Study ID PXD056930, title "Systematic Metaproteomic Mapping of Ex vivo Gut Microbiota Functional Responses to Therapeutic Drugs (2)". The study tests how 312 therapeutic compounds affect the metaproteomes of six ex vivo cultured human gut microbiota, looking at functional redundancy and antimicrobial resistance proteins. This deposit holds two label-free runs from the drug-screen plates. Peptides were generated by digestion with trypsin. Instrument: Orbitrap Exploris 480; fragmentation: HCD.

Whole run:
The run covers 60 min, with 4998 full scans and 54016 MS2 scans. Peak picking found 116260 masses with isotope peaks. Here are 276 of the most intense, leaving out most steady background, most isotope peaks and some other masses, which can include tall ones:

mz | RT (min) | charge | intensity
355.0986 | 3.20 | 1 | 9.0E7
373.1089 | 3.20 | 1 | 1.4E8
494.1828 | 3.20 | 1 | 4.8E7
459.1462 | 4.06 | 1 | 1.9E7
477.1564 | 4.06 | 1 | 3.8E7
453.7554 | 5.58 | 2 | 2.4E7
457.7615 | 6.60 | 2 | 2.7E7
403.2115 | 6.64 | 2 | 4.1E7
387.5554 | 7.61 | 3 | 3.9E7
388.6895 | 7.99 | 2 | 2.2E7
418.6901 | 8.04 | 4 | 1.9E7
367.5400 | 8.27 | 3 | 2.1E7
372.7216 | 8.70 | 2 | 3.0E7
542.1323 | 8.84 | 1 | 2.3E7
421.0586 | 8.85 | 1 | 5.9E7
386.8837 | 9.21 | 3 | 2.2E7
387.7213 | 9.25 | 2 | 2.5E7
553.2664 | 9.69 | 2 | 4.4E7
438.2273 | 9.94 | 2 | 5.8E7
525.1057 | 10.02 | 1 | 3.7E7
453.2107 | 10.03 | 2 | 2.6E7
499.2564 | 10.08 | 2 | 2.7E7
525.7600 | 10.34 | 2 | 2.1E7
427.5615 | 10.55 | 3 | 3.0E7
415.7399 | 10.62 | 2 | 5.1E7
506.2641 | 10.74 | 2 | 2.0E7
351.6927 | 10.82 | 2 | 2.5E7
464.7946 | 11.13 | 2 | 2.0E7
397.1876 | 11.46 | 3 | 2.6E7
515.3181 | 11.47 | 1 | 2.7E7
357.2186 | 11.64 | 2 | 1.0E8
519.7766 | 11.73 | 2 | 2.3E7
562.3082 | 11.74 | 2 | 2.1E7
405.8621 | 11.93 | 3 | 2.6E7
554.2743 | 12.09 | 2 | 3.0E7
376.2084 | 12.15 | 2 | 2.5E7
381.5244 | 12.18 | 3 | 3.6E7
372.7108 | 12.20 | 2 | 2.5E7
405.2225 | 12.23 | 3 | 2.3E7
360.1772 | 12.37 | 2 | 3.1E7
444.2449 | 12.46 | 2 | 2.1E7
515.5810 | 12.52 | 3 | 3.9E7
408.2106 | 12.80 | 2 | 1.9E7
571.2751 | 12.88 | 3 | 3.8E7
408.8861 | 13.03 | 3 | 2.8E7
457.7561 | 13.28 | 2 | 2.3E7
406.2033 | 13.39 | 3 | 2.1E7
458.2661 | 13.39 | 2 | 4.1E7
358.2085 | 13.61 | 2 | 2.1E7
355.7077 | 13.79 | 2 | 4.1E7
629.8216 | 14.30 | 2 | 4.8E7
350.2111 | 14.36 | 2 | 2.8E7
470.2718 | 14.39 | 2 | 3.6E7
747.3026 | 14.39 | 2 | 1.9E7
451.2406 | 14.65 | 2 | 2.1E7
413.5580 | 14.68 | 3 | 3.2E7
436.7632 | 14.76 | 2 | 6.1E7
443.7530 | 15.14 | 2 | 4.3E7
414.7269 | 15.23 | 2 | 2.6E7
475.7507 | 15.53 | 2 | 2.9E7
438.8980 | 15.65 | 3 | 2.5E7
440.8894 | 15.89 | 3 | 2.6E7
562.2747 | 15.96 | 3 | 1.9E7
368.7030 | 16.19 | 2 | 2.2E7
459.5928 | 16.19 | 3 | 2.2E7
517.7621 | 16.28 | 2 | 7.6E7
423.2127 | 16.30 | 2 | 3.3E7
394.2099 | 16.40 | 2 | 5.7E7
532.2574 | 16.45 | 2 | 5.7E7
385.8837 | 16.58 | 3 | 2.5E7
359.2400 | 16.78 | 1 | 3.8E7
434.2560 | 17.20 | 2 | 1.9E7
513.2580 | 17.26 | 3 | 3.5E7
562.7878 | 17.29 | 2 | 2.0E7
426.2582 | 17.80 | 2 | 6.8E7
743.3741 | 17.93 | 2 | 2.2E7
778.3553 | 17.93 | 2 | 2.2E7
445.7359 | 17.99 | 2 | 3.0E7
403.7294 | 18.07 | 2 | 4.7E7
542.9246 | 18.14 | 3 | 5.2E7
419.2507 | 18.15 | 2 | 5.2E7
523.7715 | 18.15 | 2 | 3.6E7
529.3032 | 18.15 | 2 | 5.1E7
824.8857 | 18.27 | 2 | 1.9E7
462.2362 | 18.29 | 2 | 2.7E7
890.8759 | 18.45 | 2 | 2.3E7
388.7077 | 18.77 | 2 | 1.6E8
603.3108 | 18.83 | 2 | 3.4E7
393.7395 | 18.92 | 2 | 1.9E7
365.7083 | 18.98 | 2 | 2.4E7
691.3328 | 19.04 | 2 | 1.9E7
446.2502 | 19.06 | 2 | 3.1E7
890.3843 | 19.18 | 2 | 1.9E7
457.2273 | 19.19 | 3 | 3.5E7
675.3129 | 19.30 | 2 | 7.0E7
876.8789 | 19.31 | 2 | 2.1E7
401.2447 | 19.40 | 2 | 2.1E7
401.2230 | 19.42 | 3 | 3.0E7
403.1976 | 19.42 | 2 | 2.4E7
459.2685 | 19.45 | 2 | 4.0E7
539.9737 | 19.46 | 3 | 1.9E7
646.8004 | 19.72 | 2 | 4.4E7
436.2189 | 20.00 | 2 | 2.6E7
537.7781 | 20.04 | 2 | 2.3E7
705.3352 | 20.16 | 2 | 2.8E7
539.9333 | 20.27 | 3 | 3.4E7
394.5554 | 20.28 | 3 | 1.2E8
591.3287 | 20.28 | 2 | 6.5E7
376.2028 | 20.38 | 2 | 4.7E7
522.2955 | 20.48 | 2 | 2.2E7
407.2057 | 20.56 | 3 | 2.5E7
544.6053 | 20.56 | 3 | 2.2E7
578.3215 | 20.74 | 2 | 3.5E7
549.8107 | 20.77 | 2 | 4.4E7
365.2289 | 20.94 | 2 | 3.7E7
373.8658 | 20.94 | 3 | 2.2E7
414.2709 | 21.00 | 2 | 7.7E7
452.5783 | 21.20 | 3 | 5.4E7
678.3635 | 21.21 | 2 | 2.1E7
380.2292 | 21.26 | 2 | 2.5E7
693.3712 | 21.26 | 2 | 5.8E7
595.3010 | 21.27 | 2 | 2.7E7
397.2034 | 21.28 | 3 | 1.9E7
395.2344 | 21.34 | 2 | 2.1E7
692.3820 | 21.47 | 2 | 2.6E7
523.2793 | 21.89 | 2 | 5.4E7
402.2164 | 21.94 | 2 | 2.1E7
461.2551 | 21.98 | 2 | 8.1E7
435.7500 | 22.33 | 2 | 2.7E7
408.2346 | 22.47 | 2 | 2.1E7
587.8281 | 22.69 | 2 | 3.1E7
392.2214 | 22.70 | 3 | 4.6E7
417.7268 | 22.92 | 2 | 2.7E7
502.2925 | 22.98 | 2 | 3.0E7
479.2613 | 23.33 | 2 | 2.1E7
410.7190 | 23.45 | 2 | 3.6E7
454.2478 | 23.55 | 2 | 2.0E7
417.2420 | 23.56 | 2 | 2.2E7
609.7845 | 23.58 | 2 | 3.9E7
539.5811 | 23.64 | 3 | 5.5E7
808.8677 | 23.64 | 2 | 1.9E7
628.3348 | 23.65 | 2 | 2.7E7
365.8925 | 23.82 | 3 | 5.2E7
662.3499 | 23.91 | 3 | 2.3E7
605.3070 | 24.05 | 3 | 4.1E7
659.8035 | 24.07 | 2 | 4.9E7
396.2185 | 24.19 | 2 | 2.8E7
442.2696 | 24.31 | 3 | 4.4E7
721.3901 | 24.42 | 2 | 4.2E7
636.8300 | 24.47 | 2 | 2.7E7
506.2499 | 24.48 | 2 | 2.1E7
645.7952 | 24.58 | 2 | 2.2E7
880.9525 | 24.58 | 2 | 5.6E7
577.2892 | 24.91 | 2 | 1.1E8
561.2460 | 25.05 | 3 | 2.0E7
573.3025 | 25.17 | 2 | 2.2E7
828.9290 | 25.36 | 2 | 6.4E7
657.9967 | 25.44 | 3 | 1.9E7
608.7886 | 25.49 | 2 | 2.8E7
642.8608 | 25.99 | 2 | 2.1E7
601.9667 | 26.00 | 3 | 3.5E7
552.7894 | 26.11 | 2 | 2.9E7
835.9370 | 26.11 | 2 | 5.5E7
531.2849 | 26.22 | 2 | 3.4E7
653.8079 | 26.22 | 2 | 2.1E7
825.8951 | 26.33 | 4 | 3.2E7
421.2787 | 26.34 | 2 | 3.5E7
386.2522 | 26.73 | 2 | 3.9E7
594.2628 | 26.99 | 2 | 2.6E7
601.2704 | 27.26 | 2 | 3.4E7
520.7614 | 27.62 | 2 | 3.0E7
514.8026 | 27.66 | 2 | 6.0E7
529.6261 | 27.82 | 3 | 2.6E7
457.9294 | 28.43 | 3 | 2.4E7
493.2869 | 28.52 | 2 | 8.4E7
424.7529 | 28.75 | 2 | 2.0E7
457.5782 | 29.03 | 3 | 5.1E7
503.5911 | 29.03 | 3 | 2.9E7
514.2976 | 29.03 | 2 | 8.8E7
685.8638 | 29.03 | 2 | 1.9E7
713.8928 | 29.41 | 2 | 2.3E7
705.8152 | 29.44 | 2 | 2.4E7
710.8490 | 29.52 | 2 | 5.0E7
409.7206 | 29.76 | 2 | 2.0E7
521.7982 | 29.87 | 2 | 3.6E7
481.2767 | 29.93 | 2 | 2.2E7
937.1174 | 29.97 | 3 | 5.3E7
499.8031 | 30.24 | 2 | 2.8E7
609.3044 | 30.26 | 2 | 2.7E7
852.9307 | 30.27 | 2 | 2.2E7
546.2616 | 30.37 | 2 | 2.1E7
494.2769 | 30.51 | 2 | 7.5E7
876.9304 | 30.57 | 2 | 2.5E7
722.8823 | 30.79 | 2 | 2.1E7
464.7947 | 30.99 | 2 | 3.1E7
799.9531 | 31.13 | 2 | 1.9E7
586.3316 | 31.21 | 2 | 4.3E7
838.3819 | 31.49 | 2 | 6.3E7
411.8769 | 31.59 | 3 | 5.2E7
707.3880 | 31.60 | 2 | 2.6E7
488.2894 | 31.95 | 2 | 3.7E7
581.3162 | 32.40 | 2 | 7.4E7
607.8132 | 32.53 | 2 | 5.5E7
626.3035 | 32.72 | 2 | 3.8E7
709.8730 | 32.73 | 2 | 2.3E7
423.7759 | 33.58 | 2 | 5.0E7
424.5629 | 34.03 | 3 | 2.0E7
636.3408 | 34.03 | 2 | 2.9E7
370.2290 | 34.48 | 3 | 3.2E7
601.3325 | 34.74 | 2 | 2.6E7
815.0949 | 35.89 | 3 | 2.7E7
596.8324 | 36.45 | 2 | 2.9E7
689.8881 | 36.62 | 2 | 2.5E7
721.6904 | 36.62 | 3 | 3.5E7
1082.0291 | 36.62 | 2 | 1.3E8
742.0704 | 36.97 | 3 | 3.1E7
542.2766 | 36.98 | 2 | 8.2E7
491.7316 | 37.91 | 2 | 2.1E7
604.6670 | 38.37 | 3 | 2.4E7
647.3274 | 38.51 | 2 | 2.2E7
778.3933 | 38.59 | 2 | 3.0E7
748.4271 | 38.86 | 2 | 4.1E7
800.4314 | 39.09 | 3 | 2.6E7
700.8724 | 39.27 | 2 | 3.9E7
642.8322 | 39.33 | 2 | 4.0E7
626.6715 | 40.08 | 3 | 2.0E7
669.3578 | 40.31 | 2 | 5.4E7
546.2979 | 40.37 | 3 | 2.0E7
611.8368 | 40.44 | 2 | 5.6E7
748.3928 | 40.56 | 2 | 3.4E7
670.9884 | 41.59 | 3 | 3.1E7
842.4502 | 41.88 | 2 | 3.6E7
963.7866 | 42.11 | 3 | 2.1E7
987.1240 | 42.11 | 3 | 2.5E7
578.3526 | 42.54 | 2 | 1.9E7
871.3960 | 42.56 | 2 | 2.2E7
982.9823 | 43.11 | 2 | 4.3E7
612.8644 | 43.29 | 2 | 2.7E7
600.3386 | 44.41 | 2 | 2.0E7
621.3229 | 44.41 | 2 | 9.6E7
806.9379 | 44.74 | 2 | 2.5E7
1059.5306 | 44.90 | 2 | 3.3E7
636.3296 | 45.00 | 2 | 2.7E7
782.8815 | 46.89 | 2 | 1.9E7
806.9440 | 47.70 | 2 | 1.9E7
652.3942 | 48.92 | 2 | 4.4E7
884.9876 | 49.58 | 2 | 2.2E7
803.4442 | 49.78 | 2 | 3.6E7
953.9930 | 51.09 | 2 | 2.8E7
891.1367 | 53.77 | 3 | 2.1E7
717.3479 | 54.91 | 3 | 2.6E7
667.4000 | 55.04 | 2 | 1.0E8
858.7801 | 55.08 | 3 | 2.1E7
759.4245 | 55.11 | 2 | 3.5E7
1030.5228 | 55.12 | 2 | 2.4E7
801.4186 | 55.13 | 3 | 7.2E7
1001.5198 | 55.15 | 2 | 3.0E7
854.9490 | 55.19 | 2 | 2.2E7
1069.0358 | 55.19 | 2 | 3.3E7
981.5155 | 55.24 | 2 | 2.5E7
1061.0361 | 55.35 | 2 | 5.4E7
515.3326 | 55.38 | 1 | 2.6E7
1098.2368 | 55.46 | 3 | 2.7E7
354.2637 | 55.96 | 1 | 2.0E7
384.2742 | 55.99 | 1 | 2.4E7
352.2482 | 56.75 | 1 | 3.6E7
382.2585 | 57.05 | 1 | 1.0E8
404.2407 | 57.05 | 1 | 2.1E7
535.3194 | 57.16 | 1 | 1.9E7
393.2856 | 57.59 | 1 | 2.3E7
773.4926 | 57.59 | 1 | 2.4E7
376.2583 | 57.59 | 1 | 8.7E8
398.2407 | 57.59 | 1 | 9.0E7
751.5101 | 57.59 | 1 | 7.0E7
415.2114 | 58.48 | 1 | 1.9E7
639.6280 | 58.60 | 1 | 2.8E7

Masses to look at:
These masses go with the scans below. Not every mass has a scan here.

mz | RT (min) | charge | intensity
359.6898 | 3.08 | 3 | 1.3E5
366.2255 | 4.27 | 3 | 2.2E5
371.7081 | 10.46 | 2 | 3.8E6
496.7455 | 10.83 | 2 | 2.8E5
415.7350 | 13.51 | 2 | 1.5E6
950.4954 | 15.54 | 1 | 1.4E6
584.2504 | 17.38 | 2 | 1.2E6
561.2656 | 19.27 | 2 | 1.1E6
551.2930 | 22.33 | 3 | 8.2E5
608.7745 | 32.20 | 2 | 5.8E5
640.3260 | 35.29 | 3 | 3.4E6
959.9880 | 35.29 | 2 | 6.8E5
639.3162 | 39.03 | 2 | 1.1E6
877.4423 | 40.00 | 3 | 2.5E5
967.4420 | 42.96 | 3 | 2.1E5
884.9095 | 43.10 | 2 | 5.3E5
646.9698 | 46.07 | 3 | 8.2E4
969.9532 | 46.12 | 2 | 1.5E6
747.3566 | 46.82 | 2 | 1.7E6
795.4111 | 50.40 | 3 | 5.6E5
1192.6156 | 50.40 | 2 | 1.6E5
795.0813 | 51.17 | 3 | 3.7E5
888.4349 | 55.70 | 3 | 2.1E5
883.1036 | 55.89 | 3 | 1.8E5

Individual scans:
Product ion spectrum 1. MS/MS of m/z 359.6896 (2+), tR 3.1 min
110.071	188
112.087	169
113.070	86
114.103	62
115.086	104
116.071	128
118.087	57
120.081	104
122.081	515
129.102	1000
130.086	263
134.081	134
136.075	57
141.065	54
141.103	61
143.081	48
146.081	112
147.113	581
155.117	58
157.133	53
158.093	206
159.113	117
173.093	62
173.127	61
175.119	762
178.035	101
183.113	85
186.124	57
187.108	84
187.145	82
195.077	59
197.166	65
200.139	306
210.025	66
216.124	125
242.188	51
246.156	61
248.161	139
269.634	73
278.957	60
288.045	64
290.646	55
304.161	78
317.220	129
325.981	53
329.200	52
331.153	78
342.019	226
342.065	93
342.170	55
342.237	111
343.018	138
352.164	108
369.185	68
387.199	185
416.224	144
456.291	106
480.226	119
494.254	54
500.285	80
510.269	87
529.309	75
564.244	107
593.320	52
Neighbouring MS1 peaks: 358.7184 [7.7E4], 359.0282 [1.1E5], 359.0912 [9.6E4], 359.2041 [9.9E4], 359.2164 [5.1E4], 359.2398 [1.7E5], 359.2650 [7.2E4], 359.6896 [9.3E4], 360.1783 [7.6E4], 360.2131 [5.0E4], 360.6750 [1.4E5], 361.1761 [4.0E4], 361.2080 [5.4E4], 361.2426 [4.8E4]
Peak annotations: -
First choice: none found

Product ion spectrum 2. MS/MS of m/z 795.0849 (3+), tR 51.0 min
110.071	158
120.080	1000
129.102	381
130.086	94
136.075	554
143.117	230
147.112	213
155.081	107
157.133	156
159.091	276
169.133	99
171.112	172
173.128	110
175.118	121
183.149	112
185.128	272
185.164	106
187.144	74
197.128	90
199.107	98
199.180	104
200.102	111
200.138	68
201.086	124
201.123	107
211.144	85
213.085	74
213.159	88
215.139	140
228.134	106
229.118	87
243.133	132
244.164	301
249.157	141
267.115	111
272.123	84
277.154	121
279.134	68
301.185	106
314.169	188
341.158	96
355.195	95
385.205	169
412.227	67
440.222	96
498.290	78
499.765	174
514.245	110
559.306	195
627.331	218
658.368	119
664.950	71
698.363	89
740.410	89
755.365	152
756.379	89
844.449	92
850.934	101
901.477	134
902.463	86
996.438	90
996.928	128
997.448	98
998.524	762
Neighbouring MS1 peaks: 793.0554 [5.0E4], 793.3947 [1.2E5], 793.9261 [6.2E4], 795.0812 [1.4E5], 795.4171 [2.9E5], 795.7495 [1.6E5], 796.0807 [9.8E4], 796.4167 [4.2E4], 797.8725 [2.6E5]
Peak annotations: 120.080 = imm(F) | 129.102 = y1-H2O | 130.086 = y1-NH3 | 147.112 = y1 | 155.081 = PG internal | 157.133 = a2 | 159.091 = imm(W) | 185.128 = b2 | 200.102 = AQ internal | 201.086 = AE internal | 201.123 = VE-CO internal | 215.139 = LE-CO internal | 229.118 = VE internal | 243.133 = LE internal | 244.164 = y2 | 272.123 = AEA internal | 314.169 = b3 | 341.158 = PGW internal | 355.195 = y3-H2O | 385.205 = b4 | 498.290 = b5 | 499.765 = y9^2+ | 559.306 = y5 | 627.331 = b6 | 658.368 = y6 | 740.410 = b7 | 844.449 = y7 | 901.477 = y8 | 998.524 = y9
First choice: IAEALELAQQNGFPGWVSVEPK
Posterior probability: 0.99
Other candidates: none in contention

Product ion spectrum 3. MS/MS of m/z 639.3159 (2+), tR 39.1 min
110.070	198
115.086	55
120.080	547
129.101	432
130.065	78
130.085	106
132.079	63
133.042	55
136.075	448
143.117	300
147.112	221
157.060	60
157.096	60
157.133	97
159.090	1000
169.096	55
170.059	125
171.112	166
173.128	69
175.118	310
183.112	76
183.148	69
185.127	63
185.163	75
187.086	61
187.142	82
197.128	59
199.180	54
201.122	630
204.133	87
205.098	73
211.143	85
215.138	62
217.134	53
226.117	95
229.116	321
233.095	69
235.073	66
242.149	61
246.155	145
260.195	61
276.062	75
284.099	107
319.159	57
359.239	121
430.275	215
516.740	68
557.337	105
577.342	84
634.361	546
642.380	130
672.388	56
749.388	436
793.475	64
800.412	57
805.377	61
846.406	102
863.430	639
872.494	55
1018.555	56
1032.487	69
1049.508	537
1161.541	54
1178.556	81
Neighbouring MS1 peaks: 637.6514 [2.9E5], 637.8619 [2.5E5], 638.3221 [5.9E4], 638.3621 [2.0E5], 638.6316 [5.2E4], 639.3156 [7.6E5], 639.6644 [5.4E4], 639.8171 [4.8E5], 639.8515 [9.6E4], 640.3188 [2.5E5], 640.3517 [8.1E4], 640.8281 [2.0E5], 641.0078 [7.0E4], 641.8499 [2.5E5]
Peak annotations: 120.080 = imm(F) | 157.133 = AL-CO internal | 159.090 = imm(W) | 175.118 = y1 | 185.127 = AL internal | 201.122 = a2 | 205.098 = GF internal | 229.116 = b2 | 246.155 = y2 | 359.239 = y3 | 430.275 = y4 | 516.740 = y9-NH3^2+ | 577.342 = y5 | 634.361 = y6 | 749.388 = y7 | 846.406 = y8-NH3 | 863.430 = y8 | 1049.508 = y9 | 1178.556 = y10
First choice: VEWNDGFALAR
Posterior probability: 0.99
Other candidates: none in contention

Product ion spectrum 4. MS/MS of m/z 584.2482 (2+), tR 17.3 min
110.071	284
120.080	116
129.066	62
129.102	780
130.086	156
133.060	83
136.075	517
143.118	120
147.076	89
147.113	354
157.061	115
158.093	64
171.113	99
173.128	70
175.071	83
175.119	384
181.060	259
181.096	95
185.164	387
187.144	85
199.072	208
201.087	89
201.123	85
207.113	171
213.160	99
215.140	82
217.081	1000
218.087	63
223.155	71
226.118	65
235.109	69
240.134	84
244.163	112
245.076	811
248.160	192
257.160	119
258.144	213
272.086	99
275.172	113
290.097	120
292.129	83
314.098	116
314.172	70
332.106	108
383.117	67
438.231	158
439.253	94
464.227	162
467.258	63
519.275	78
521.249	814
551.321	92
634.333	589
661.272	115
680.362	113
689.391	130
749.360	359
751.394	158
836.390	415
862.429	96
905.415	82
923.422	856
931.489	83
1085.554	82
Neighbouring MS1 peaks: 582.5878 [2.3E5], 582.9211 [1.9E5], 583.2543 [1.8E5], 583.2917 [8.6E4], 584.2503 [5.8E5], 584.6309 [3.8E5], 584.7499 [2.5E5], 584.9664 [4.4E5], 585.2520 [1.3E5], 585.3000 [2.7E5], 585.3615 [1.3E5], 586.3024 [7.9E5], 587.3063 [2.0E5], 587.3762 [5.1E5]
Peak annotations: 143.118 = LG-CO internal | 147.076 = SS-CO internal | 157.061 = SS-H2O internal | 158.093 = y1-NH3 | 171.113 = LG internal | 175.071 = SS internal | 175.119 = y1 | 217.081 = a2 | 218.087 = a2 M+1 | 245.076 = b2 | 272.086 = SSD-H2O internal | 290.097 = SSD internal | 314.098 = b3-H2O | 332.106 = b3 | 464.227 = y4 | 521.249 = y5 | 634.333 = y6 | 749.360 = y7 | 836.390 = y8 | 905.415 = y9-H2O | 923.422 = y9
First choice: DESSDLGGTMR
Posterior probability: 0.99
Other candidates: none in contention
Another precursor seems to contribute: VIKDNTSDQAELYQK [z=3] - 147.113 = y1 | 213.160 = b2 | 275.172 = y2 | 438.231 = y3 | 551.321 = y4 | 680.362 = y5 | 751.394 = y6

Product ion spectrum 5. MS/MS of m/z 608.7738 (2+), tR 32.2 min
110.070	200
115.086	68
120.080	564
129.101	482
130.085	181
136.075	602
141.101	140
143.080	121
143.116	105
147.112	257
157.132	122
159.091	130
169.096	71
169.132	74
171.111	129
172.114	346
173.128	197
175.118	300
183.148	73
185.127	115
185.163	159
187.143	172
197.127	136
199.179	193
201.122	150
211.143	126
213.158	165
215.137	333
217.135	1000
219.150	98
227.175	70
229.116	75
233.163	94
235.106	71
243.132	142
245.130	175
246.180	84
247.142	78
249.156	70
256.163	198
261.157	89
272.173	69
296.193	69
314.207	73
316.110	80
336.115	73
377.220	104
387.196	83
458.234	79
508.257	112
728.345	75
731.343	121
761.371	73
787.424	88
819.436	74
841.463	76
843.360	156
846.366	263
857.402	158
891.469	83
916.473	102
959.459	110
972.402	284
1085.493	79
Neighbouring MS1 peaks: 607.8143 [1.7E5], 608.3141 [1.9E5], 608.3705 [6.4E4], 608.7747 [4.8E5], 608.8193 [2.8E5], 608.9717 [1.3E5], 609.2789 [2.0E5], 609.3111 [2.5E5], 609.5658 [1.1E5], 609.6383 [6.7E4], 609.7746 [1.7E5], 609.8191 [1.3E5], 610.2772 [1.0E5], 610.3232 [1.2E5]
Peak annotations: 129.101 = y1-H2O | 130.085 = y1-NH3 | 136.075 = imm(Y) | 147.112 = y1 | 217.135 = a2 | 245.130 = b2 | 246.180 = y2 | 336.115 = DGY internal | 377.220 = y3 | 508.257 = y4 | 728.345 = y6 | 843.360 = y7 | 972.402 = y8 | 1085.493 = y9
First choice: MLEDGYMMVK
Posterior probability: 0.99
Other candidates: none in contention
Another precursor seems to contribute: AALIDC[Carbamidomethyl]LAPDR [z=2] - 143.080 = b2 | 175.118 = y1 | 256.163 = b3 | 387.196 = y3 | 458.234 = y4 | 731.343 = y6 | 846.366 = y7 | 959.459 = y8

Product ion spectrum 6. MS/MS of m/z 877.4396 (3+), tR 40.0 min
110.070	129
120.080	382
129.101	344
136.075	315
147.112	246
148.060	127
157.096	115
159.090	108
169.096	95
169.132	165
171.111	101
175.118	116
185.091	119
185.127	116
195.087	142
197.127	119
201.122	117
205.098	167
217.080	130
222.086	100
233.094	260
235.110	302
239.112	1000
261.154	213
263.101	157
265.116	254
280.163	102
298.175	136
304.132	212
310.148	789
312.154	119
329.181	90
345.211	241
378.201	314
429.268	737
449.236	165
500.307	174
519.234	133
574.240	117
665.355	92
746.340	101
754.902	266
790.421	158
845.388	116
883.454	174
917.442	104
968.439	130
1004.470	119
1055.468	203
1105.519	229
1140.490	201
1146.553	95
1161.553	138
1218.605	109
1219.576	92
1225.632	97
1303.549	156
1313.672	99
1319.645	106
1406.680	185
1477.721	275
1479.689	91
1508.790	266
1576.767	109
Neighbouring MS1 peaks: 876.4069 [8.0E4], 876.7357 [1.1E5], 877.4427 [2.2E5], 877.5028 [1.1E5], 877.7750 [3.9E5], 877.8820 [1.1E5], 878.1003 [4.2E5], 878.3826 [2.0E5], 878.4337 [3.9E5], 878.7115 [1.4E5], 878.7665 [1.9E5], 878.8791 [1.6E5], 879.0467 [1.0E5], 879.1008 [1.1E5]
Peak annotations: 110.070 = imm(H) | 120.080 = imm(F) | 129.101 = y1-H2O | 147.112 = y1 | 159.090 = imm(W) | 235.110 = a2 | 263.101 = b2 | 345.211 = y3 | 754.902 = y14^2+ | 790.421 = y15^2+ | 883.454 = y8 | 1225.632 = y11 | 1508.790 = y14
First choice: DFTDSTVVWAPVSTQLDSAKHPTK
Posterior probability: 0.90
Other candidates: none in contention
Another precursor seems to contribute: THAPVDFDTAVASTITSHDAGYINK [z=3] - 239.112 = b2 | 261.154 = y2 | 310.148 = b3 | 665.355 = y6 | 917.442 = y8 | 1004.470 = y9 | 1055.468 = b10 | 1105.519 = y10 | 1218.605 = y11 | 1319.645 = y12 | 1406.680 = y13 | 1477.721 = y14

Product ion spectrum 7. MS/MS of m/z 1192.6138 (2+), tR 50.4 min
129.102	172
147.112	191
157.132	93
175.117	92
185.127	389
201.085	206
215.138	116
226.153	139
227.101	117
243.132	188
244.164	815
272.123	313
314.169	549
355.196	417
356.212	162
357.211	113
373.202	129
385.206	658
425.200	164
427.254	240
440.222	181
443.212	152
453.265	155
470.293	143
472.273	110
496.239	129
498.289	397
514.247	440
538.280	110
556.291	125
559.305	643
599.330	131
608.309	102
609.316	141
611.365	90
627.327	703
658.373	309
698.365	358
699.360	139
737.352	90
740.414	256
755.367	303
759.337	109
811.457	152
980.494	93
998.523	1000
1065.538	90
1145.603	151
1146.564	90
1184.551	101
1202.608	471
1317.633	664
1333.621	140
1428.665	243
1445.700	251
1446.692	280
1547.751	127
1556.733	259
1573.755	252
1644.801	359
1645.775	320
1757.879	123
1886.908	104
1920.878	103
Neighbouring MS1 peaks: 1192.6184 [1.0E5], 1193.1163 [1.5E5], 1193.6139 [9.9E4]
Relative to scan 2, the neutral mass is about 0.98 Da heavier. The peaks in common include scan 2's b5, b6, b7, y1, y2, y5, y6 and y9.
Peak annotations: 129.102 = y1-H2O | 147.112 = y1 | 157.132 = a2 | 185.127 = b2 | 201.085 = AE internal | 215.138 = LE-CO internal | 226.153 = y2-H2O | 227.101 = EP internal | 243.132 = LE internal | 244.164 = y2 | 272.123 = AEA internal | 314.169 = b3 | 355.196 = y3-H2O | 357.211 = a4 | 373.202 = y3 | 385.206 = b4 | 427.254 = ALEL internal | 443.212 = EALE internal | 470.293 = a5 | 472.273 = y4 | 498.289 = b5 | 559.305 = y5 | 609.316 = b6-H2O | 627.327 = b6 | 658.373 = y6 | 740.414 = b7 | 811.457 = b8 | 998.523 = y9 | 1145.603 = y10 | 1202.608 = y11 | 1317.633 = y12 | 1428.665 = y13-NH3 | 1445.700 = y13 | 1446.692 = y13 M+1 | 1556.733 = y14-NH3 | 1573.755 = y14 | 1644.801 = y15 | 1757.879 = y16 | 1886.908 = y17
First choice: IAEALELAQQN[Deamidated]GFPGWVSVEPK
Posterior probability: 0.99
Other candidates: none in contention

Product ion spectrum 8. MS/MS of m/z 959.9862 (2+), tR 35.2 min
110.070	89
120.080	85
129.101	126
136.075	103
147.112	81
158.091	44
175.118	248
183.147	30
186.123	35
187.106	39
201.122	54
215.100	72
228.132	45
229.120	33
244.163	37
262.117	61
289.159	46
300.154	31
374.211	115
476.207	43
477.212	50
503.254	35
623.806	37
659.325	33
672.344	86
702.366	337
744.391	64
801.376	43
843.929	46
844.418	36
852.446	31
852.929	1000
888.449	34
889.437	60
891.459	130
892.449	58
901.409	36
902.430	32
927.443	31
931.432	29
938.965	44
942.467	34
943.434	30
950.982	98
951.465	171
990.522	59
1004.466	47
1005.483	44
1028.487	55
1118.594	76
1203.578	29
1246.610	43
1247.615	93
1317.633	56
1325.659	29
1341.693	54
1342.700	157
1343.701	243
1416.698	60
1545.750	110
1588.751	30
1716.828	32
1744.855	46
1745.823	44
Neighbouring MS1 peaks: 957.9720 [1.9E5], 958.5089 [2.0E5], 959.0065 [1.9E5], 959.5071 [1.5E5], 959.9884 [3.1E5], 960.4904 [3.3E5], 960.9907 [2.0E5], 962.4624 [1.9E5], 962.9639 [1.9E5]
Peak annotations: -
First choice: unknown

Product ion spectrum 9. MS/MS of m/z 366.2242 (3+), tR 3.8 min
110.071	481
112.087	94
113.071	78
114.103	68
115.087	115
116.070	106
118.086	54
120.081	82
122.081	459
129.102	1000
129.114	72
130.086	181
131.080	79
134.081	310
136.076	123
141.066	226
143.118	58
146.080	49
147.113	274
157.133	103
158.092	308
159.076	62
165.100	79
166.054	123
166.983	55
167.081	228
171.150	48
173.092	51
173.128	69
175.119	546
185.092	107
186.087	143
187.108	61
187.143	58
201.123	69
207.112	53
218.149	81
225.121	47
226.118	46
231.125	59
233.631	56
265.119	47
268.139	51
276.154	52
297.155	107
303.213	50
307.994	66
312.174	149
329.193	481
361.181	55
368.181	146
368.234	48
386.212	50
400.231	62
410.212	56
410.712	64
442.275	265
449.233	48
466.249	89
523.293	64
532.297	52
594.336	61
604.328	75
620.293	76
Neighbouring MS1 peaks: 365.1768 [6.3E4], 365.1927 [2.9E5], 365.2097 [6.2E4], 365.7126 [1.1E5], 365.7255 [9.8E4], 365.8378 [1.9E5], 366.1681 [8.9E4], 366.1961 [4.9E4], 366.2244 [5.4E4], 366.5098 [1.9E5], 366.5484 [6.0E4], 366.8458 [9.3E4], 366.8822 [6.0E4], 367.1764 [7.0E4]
Peak annotations: -
First choice: none found

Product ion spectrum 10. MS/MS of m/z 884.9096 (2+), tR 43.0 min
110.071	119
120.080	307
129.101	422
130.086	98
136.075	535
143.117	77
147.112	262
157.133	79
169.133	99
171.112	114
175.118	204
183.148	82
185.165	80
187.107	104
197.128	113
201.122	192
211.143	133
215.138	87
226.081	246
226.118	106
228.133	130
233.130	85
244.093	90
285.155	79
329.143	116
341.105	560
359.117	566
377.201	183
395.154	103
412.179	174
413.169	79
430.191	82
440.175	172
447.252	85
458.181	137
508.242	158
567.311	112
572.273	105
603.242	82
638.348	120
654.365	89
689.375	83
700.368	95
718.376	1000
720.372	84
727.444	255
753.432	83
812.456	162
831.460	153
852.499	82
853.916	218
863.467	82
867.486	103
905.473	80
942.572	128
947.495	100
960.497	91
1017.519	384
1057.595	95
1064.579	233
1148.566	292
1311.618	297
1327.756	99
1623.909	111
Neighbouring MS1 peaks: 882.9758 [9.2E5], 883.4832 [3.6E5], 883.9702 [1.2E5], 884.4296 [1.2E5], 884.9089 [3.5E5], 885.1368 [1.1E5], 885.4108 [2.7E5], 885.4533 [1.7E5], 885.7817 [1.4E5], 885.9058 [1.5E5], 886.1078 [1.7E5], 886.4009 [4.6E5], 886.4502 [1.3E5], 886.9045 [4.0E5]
Peak annotations: 129.101 = y1-H2O | 130.086 = y1-NH3 | 136.075 = imm(Y) | 147.112 = y1 | 183.148 = IP-CO internal | 211.143 = IP internal | 226.081 = b2-H2O | 244.093 = b2 | 329.143 = NDV internal | 341.105 = b3-H2O | 359.117 = b3 | 377.201 = y3 | 430.191 = a4 | 440.175 = b4-H2O | 458.181 = b4 | 508.242 = y4 | 572.273 = PLMTE internal | 603.242 = b5-H2O | 700.368 = y6-H2O | 718.376 = y6 | 831.460 = y7 | 960.497 = y8 | 1017.519 = y9 | 1148.566 = y10 | 1311.618 = y11
First choice: ENDVYMGEIPLMTEK
Posterior probability: 0.99
Other candidates: none in contention

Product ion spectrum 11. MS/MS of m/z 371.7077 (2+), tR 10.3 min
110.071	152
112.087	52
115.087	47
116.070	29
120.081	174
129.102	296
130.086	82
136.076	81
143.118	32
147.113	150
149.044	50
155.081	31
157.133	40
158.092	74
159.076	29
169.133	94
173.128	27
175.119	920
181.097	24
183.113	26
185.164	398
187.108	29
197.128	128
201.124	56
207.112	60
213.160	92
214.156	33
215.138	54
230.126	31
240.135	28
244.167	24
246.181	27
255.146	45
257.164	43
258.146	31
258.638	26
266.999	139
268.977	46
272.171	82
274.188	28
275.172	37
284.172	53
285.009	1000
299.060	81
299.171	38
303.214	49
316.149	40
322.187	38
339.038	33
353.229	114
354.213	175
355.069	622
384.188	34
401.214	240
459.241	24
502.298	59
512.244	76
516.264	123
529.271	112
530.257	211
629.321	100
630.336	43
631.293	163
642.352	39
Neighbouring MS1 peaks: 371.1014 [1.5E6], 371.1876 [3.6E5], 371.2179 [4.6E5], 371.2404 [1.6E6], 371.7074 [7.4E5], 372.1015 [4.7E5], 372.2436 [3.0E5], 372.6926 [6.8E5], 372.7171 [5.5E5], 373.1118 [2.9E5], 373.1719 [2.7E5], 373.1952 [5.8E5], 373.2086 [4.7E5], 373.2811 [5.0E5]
Peak annotations: -
First choice: no reliable match

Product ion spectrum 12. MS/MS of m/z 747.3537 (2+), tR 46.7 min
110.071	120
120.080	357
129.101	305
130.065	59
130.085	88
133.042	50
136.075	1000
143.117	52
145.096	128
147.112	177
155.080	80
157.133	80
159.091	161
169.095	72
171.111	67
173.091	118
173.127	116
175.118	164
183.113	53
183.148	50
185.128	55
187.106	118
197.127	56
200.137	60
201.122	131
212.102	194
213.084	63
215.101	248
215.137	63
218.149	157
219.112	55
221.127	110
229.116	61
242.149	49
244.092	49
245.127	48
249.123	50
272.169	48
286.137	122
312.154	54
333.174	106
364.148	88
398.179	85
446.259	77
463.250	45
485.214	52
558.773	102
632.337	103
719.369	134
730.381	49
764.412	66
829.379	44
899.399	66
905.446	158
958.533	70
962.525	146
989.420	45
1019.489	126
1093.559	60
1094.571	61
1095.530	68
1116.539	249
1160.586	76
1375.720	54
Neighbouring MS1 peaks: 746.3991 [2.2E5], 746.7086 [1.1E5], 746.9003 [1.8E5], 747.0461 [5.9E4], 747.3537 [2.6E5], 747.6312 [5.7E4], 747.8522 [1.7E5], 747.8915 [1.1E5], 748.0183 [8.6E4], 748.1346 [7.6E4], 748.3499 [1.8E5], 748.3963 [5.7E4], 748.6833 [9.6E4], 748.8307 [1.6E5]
Peak annotations: 129.101 = y1-H2O | 130.085 = y1-NH3 | 136.075 = imm(Y) | 147.112 = y1 | 159.091 = imm(W) | 187.106 = a2 | 200.137 = y2-H2O | 201.122 = y2-NH3 | 212.102 = PN internal | 215.101 = b2 | 218.149 = y2 | 229.116 = ID internal | 333.174 = y3 | 398.179 = PNW internal | 446.259 = y4 | 485.214 = PNWS internal | 558.773 = y9^2+ | 632.337 = y5 | 719.369 = y6 | 905.446 = y7 | 1019.489 = y8 | 1116.539 = y9
First choice: VDYPNWSWIDAK
Posterior probability: 0.99
Other candidates: none in contention

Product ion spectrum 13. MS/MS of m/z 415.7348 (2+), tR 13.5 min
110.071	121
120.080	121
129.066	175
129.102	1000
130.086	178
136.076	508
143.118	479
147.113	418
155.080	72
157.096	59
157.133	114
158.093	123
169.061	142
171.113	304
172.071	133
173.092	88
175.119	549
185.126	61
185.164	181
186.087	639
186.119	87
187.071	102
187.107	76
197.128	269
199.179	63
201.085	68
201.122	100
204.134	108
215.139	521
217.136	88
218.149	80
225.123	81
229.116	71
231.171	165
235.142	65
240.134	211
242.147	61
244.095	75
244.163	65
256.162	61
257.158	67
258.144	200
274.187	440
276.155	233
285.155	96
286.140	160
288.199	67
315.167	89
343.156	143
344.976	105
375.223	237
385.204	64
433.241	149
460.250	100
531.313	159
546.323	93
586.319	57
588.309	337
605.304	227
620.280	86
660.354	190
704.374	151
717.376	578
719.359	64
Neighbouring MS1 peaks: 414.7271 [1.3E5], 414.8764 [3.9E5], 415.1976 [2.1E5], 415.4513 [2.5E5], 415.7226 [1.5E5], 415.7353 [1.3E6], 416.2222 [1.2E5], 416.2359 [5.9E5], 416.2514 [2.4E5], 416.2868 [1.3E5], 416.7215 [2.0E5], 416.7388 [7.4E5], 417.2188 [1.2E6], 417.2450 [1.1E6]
Peak annotations: -
First choice: no reliable match

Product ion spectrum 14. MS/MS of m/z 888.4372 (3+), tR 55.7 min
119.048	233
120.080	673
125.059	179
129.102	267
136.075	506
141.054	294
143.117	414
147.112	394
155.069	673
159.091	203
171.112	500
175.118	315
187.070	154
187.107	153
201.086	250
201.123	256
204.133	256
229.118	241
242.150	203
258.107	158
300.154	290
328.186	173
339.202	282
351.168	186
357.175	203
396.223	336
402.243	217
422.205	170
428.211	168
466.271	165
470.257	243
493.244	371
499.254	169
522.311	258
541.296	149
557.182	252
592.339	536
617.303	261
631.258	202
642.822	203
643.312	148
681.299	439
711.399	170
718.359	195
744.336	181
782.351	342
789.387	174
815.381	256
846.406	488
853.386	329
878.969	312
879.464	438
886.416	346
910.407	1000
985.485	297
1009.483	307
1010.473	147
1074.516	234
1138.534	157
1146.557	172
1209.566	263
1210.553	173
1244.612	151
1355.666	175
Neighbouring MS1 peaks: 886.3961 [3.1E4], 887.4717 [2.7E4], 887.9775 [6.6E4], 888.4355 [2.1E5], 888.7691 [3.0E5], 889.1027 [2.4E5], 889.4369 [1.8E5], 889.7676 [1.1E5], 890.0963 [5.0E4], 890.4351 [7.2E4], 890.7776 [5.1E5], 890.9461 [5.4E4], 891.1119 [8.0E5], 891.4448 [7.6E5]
Peak annotations: 129.102 = y1-H2O | 143.117 = a2 | 147.112 = y1 | 171.112 = b2 | 187.107 = y2-NH3 | 204.133 = y2 | 242.150 = AAV internal | 258.107 = DAA internal | 300.154 = IDA internal | 328.186 = VID internal | 351.168 = y3 | 357.175 = DAAV internal | 422.205 = y4 | 493.244 = y5 | 617.303 = y7-CH4SO | 631.258 = b6 | 681.299 = y7 | 718.359 = y8-CH4SO | 744.336 = b7 | 782.351 = y8 | 789.387 = y9-CH4SO | 815.381 = b8 | 846.406 = y10-CH4SO | 853.386 = y9 | 886.416 = b9 | 910.407 = y10 | 985.485 = b10 | 1009.483 = y11 | 1074.516 = y12-CH4SO | 1138.534 = y12 | 1209.566 = y13 | 1355.666 = b14
First choice: GLSDEEIAAVIDAAVAEVGATGMAAM[Oxidation]GK
Posterior probability: 0.99
Other candidates: none in contention

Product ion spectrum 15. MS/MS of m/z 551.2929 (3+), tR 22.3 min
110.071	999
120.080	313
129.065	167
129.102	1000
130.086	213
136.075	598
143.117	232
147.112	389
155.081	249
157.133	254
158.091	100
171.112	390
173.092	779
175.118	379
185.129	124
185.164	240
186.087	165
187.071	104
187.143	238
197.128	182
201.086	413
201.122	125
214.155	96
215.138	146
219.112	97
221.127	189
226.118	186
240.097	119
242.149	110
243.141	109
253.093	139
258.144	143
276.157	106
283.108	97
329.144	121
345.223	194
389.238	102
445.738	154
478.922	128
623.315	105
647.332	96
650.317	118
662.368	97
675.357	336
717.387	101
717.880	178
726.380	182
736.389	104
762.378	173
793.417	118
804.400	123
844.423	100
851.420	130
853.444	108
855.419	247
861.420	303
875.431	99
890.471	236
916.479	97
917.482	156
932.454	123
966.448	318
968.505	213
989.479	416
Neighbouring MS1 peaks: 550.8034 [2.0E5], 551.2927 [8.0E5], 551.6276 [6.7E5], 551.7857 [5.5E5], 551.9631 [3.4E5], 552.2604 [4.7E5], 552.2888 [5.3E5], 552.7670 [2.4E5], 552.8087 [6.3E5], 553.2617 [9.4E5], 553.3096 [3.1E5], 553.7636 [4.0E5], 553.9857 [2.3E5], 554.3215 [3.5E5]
Peak annotations: 110.071 = imm(H) | 129.102 = y1-H2O | 130.086 = y1-NH3 | 147.112 = y1 | 173.092 = a2 | 201.086 = b2 | 258.144 = y2-H2O | 276.157 = y2 | 329.144 = b3 | 389.238 = y3 | 623.315 = b11-H2O^2+ | 662.368 = y11^2+ | 717.387 = y12-H2O^2+ | 717.880 = y12-NH3^2+ | 726.380 = y6 | 855.419 = y7 | 968.505 = y8
First choice: AEQLNKLEEAHLEK
Posterior probability: 0.99
Other candidates: none in contention

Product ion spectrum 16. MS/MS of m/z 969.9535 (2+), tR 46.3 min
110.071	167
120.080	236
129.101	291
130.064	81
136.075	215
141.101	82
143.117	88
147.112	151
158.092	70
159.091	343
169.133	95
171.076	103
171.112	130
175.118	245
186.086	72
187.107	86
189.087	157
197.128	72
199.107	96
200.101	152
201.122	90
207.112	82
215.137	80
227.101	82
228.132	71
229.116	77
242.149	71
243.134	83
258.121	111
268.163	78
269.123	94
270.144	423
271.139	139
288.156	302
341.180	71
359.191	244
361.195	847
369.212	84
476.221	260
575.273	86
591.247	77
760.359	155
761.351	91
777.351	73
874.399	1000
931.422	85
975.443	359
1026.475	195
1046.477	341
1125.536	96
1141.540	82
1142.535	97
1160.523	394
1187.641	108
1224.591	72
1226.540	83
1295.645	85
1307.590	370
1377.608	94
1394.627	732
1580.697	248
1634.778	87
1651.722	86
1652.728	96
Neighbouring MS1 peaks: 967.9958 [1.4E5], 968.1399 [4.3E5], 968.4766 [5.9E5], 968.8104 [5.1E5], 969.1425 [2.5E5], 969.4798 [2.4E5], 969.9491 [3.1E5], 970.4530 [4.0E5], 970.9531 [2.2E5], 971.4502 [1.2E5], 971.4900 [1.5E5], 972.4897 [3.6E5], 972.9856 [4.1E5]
Peak annotations: 120.080 = imm(F) | 143.117 = VA-CO internal | 158.092 = y1-NH3 | 159.091 = imm(W) | 171.076 = b2-H2O | 171.112 = VA internal | 175.118 = y1 | 186.086 = NA internal | 187.107 = SV internal | 189.087 = b2 | 199.107 = TP internal | 258.121 = AW internal | 270.144 = b3-H2O | 288.156 = b3 | 341.180 = b4-H2O | 359.191 = b4 | 361.195 = y2 | 476.221 = y3 | 591.247 = y4 | 761.351 = b7-H2O | 777.351 = y6 | 874.399 = y7 | 975.443 = y8 | 1046.477 = y9 | 1160.523 = y10 | 1307.590 = y11 | 1377.608 = y12-NH3 | 1394.627 = y12 | 1580.697 = y13 | 1651.722 = y14 | 1652.728 = y14 M+1
First choice: TSVAWSFNATPSVDDWR
Posterior probability: 0.99
Other candidates: none in contention

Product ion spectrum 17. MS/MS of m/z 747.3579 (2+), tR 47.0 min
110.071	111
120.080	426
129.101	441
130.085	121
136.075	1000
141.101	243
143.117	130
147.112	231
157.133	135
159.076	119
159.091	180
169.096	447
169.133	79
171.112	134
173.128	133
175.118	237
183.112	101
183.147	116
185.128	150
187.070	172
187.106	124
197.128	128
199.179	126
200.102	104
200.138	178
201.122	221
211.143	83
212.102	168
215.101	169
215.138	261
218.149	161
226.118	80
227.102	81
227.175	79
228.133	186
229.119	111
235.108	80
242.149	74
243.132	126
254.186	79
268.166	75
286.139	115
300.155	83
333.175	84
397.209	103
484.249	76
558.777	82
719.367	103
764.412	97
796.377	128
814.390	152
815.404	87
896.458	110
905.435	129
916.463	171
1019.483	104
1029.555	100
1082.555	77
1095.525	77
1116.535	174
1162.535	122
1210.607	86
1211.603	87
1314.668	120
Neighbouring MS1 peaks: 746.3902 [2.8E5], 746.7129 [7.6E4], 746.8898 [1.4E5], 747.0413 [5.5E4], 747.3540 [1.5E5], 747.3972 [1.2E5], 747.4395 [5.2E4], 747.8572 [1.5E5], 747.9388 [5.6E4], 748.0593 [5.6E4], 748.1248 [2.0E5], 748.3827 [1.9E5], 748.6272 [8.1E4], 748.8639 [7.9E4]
Same precursor as scan 12 and at about the same time. The peaks in common include scan 12's y1, y2, y3, y6, y7, y8, y9 and y9^2+.
Peak annotations: 129.101 = y1-H2O | 130.085 = y1-NH3 | 136.075 = imm(Y) | 147.112 = y1 | 159.091 = imm(W) | 187.106 = a2 | 200.138 = y2-H2O | 201.122 = y2-NH3 | 215.101 = b2 | 218.149 = y2 | 300.155 = IDA internal | 333.175 = y3 | 558.777 = y9^2+ | 719.367 = y6 | 905.435 = y7 | 1019.483 = y8 | 1116.535 = y9
First choice: VDYPNWSWIDAK
Posterior probability: 0.99
Other candidates: none in contention

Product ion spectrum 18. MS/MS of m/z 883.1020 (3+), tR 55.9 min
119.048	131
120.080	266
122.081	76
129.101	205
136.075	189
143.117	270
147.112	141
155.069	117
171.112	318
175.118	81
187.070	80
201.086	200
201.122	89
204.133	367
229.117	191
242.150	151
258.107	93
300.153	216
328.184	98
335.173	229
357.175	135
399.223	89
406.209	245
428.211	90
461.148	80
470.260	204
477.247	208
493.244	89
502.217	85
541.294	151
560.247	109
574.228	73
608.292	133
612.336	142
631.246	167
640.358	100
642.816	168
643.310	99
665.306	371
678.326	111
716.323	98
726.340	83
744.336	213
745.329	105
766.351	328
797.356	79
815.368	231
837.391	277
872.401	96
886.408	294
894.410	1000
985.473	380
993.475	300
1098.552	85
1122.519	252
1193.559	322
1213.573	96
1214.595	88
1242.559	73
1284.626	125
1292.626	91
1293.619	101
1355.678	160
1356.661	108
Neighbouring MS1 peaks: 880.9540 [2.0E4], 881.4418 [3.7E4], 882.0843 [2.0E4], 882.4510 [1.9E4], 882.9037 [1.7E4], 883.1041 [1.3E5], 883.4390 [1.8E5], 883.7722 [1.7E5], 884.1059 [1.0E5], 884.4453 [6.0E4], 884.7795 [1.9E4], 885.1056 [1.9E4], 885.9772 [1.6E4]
Relative to scan 14, the neutral mass is about 16.01 Da lighter. The peaks in common include that scan's b6, b7, b8, b9, b10, b14, y1 and y2. Shifted by that mass: that scan's y4 to 406.209, y5 to 477.247, y7 to 665.306, y8 to 766.351, y9 to 837.391.
Peak annotations: 129.101 = y1-H2O | 143.117 = a2 | 147.112 = y1 | 171.112 = b2 | 187.070 = DA internal | 201.086 = AE internal | 201.122 = LS internal | 204.133 = y2 | 229.117 = ID internal | 242.150 = AAV internal | 258.107 = DAA internal | 300.153 = IDA internal | 328.184 = VID internal | 335.173 = y3 | 357.175 = DAAV internal | 399.223 = AVID internal | 406.209 = y4 | 461.148 = SDEE internal | 477.247 = y5 | 502.217 = b5 | 608.292 = y6 | 631.246 = b6 | 665.306 = y7 | 744.336 = b7 | 766.351 = y8 | 797.356 = b8-H2O | 815.368 = b8 | 837.391 = y9 | 886.408 = b9 | 894.410 = y10 | 985.473 = b10 | 993.475 = y11 | 1098.552 = b11 | 1122.519 = y12 | 1193.559 = y13 | 1213.573 = b12 | 1284.626 = b13 | 1292.626 = y14 | 1293.619 = y14 M+1 | 1355.678 = b14
First choice: GLSDEEIAAVIDAAVAEVGATGMAAMGK
Posterior probability: 0.99
Other candidates: none in contention

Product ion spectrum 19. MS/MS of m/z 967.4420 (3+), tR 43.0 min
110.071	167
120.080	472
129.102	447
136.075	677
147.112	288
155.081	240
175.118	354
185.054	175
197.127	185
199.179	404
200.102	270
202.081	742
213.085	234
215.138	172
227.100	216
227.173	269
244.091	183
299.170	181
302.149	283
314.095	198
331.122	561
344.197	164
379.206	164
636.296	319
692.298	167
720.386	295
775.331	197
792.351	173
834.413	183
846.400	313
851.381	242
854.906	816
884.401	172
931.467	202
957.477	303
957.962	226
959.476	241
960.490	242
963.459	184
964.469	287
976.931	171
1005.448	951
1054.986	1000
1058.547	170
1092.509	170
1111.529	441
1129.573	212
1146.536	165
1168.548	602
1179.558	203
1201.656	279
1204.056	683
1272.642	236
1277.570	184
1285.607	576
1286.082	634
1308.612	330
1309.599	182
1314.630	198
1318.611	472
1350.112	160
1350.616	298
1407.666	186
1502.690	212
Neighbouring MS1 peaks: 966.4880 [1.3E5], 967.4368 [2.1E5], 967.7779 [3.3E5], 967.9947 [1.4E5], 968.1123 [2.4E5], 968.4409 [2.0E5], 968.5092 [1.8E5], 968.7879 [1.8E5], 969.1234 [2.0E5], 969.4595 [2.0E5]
Peak annotations: 120.080 = imm(F) | 136.075 = imm(Y) | 175.118 = y1 | 185.054 = b2-NH3 | 202.081 = b2 | 227.100 = EP internal | 244.091 = NE internal | 299.170 = ANL internal | 314.095 = b3-NH3 | 331.122 = b3 | 379.206 = y3 | 720.386 = y6 | 775.331 = b7-NH3 | 792.351 = b7 | 834.413 = y7 | 963.459 = y8 | 976.931 = y16^2+ | 1005.448 = b10 | 1054.986 = y18^2+ | 1092.509 = y9 | 1111.529 = y19^2+ | 1168.548 = y20^2+ | 1204.056 = y21^2+ | 1285.607 = y22^2+ | 1318.611 = y11 | 1350.112 = y23^2+ | 1350.616 = y23^2+ M+1
First choice: SNEYANLVGGERYEPEEENPMLGFR
Posterior probability: 0.99
Other candidates: none in contention

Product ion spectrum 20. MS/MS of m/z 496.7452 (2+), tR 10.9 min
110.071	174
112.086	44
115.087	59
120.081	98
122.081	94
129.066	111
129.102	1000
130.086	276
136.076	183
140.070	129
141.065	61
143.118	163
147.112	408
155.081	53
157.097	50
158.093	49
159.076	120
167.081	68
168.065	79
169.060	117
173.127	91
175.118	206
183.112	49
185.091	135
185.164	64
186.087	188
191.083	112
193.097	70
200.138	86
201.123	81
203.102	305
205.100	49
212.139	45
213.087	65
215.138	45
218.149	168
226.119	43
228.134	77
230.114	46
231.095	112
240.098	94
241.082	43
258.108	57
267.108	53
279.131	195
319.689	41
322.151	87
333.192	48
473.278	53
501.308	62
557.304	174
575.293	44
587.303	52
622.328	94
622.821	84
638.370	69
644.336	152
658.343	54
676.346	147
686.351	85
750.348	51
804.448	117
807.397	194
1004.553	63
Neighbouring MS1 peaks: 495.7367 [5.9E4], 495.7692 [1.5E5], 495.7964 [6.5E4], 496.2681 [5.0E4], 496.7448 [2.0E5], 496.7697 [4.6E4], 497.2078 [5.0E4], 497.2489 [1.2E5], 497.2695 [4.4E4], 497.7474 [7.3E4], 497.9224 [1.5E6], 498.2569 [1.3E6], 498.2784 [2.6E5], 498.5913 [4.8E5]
Peak annotations: -
First choice: none found

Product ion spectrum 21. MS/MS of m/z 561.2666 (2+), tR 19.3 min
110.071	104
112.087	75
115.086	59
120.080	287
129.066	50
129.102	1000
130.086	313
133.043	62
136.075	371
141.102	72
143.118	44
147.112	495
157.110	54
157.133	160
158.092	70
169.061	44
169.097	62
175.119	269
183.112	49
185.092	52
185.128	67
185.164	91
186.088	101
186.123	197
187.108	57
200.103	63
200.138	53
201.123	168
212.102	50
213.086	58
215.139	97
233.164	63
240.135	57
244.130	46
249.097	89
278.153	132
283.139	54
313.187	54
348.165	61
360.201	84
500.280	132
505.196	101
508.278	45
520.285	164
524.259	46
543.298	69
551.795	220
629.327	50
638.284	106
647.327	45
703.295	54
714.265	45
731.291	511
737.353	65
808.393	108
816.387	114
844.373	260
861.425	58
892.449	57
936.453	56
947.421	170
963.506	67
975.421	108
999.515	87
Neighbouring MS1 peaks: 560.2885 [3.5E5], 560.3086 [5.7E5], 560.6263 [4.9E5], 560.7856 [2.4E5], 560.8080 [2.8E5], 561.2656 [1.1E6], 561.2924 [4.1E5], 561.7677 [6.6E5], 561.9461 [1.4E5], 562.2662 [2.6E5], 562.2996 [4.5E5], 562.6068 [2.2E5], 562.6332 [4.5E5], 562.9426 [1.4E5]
Peak annotations: 112.087 = imm(R-NH3) | 129.102 = y1-H2O | 130.086 = y1-NH3 | 133.043 = imm(C(cam)) | 147.112 = y1 | 278.153 = y2 | 505.196 = b4 | 520.285 = y4 | 703.295 = a6 | 714.265 = b6-NH3 | 731.291 = b6 | 816.387 = y7-H2O | 844.373 = b7 | 947.421 = y8-H2O | 975.421 = b8
First choice: RMC[Carbamidomethyl]GPELMK
Posterior probability: 0.80
Other candidates: none in contention

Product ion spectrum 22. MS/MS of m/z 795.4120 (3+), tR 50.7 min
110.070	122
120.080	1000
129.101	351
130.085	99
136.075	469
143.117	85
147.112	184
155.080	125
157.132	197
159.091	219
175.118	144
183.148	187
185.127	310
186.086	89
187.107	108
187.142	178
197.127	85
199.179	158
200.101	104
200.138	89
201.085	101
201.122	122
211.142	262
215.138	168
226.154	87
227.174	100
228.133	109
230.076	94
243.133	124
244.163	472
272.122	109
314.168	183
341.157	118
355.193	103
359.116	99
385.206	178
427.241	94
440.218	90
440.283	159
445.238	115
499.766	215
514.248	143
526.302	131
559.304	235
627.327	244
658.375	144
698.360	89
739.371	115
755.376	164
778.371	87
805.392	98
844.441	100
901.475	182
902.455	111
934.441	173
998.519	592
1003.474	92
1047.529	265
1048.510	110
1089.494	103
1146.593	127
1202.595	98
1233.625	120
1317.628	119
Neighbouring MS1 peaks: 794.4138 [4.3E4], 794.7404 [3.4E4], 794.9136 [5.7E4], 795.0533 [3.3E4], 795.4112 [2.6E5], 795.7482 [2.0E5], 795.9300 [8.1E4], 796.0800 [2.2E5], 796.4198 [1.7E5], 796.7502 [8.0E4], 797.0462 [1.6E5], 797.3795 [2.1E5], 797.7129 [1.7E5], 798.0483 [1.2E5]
Same neutral mass as scan 7, at another charge and at about the same time. The peaks in common include scan 7's b6, y1, y2, y5, y6, y9, y11 and y12.
Peak annotations: 120.080 = imm(F) | 129.101 = y1-H2O | 130.085 = y1-NH3 | 147.112 = y1 | 155.080 = PG internal | 157.132 = a2 | 159.091 = imm(W) | 185.127 = b2 | 187.107 = y3^2+ | 200.101 = AQ internal | 201.085 = AE internal | 215.138 = LE-CO internal | 226.154 = y2-H2O | 228.133 = y4-NH3^2+ | 243.133 = LE internal | 244.163 = y2 | 272.122 = AEA internal | 314.168 = b3 | 341.157 = PGW internal | 355.193 = y3-H2O | 385.206 = b4 | 499.766 = y9^2+ | 559.304 = y5 | 627.327 = b6 | 658.375 = y6 | 778.371 = y14-H2O^2+ | 844.441 = y7 | 901.475 = y8 | 998.519 = y9 | 1202.595 = y11 | 1317.628 = y12
First choice: IAEALELAQQN[Deamidated]GFPGWVSVEPK
Posterior probability: 0.85
Other candidates: none in contention

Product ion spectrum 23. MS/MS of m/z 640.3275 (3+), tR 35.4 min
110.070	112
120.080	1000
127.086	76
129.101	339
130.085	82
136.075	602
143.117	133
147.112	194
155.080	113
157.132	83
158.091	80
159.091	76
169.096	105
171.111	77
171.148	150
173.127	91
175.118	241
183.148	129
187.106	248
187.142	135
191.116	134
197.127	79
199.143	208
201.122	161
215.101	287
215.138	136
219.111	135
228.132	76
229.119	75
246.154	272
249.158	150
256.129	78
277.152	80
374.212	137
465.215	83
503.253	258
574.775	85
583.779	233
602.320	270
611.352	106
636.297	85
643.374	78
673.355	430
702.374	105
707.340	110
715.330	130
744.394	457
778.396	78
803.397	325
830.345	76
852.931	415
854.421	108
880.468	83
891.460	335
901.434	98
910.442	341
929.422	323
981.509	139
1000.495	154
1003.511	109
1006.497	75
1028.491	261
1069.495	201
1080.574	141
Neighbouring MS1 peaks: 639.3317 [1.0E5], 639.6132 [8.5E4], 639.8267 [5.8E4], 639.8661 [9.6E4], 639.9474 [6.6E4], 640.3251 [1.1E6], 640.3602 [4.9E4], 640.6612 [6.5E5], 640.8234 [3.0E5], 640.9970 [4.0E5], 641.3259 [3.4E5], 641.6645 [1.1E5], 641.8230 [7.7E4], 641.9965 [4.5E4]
Peak annotations: 120.080 = imm(F) | 143.117 = AV-CO internal | 158.091 = y1-NH3 | 171.111 = AV internal | 175.118 = y1 | 187.106 = a2 | 191.116 = FA-CO internal | 215.101 = b2 | 219.111 = FA internal | 228.132 = QV internal | 246.154 = y2 | 374.212 = y3 | 465.215 = b8^2+ | 503.253 = y4 | 602.320 = y5 | 673.355 = y6 | 702.374 = y12^2+ | 744.394 = y7 | 803.397 = y14^2+ | 852.931 = y15^2+ | 891.460 = y8 | 901.434 = y16-H2O^2+ | 910.442 = y16^2+ | 929.422 = b8 | 1000.495 = a9 | 1028.491 = b9
First choice: VDVSDRD[Methyl]QVFAAVEQAR
Posterior probability: 0.55
Other candidates: VDVSDR[Methyl]DQVFAAVEQAR (prob. 0.20); VDVSD[Methyl]RDQVFAAVEQAR (prob. 0.10)
The doubt is over which residue is modified.

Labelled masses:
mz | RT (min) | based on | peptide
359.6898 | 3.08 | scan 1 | not assigned
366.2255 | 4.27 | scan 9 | not assigned
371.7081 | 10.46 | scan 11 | not assigned
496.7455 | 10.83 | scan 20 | not assigned
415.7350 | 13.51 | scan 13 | not assigned
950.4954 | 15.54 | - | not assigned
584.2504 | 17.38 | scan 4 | DESSDLGGTMR
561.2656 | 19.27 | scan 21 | RMC[Carbamidomethyl]GPELMK (uncertain)
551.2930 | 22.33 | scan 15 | AEQLNKLEEAHLEK
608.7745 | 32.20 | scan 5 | MLEDGYMMVK
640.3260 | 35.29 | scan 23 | VDVSDRD[Methyl]QVFAAVEQAR (site uncertain)
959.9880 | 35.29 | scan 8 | not assigned
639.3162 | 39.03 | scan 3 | VEWNDGFALAR
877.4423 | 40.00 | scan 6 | DFTDSTVVWAPVSTQLDSAKHPTK
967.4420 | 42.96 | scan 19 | SNEYANLVGGERYEPEEENPMLGFR
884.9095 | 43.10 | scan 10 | ENDVYMGEIPLMTEK
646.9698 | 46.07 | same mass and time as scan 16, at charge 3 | TSVAWSFNATPSVDDWR
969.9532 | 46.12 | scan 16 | TSVAWSFNATPSVDDWR
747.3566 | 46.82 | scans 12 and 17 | VDYPNWSWIDAK
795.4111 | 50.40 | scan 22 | IAEALELAQQN[Deamidated]GFPGWVSVEPK
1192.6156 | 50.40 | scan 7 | IAEALELAQQN[Deamidated]GFPGWVSVEPK
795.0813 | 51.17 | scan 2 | IAEALELAQQNGFPGWVSVEPK
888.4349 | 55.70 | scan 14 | GLSDEEIAAVIDAAVAEVGATGMAAM[Oxidation]GK
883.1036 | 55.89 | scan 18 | GLSDEEIAAVIDAAVAEVGATGMAAMGK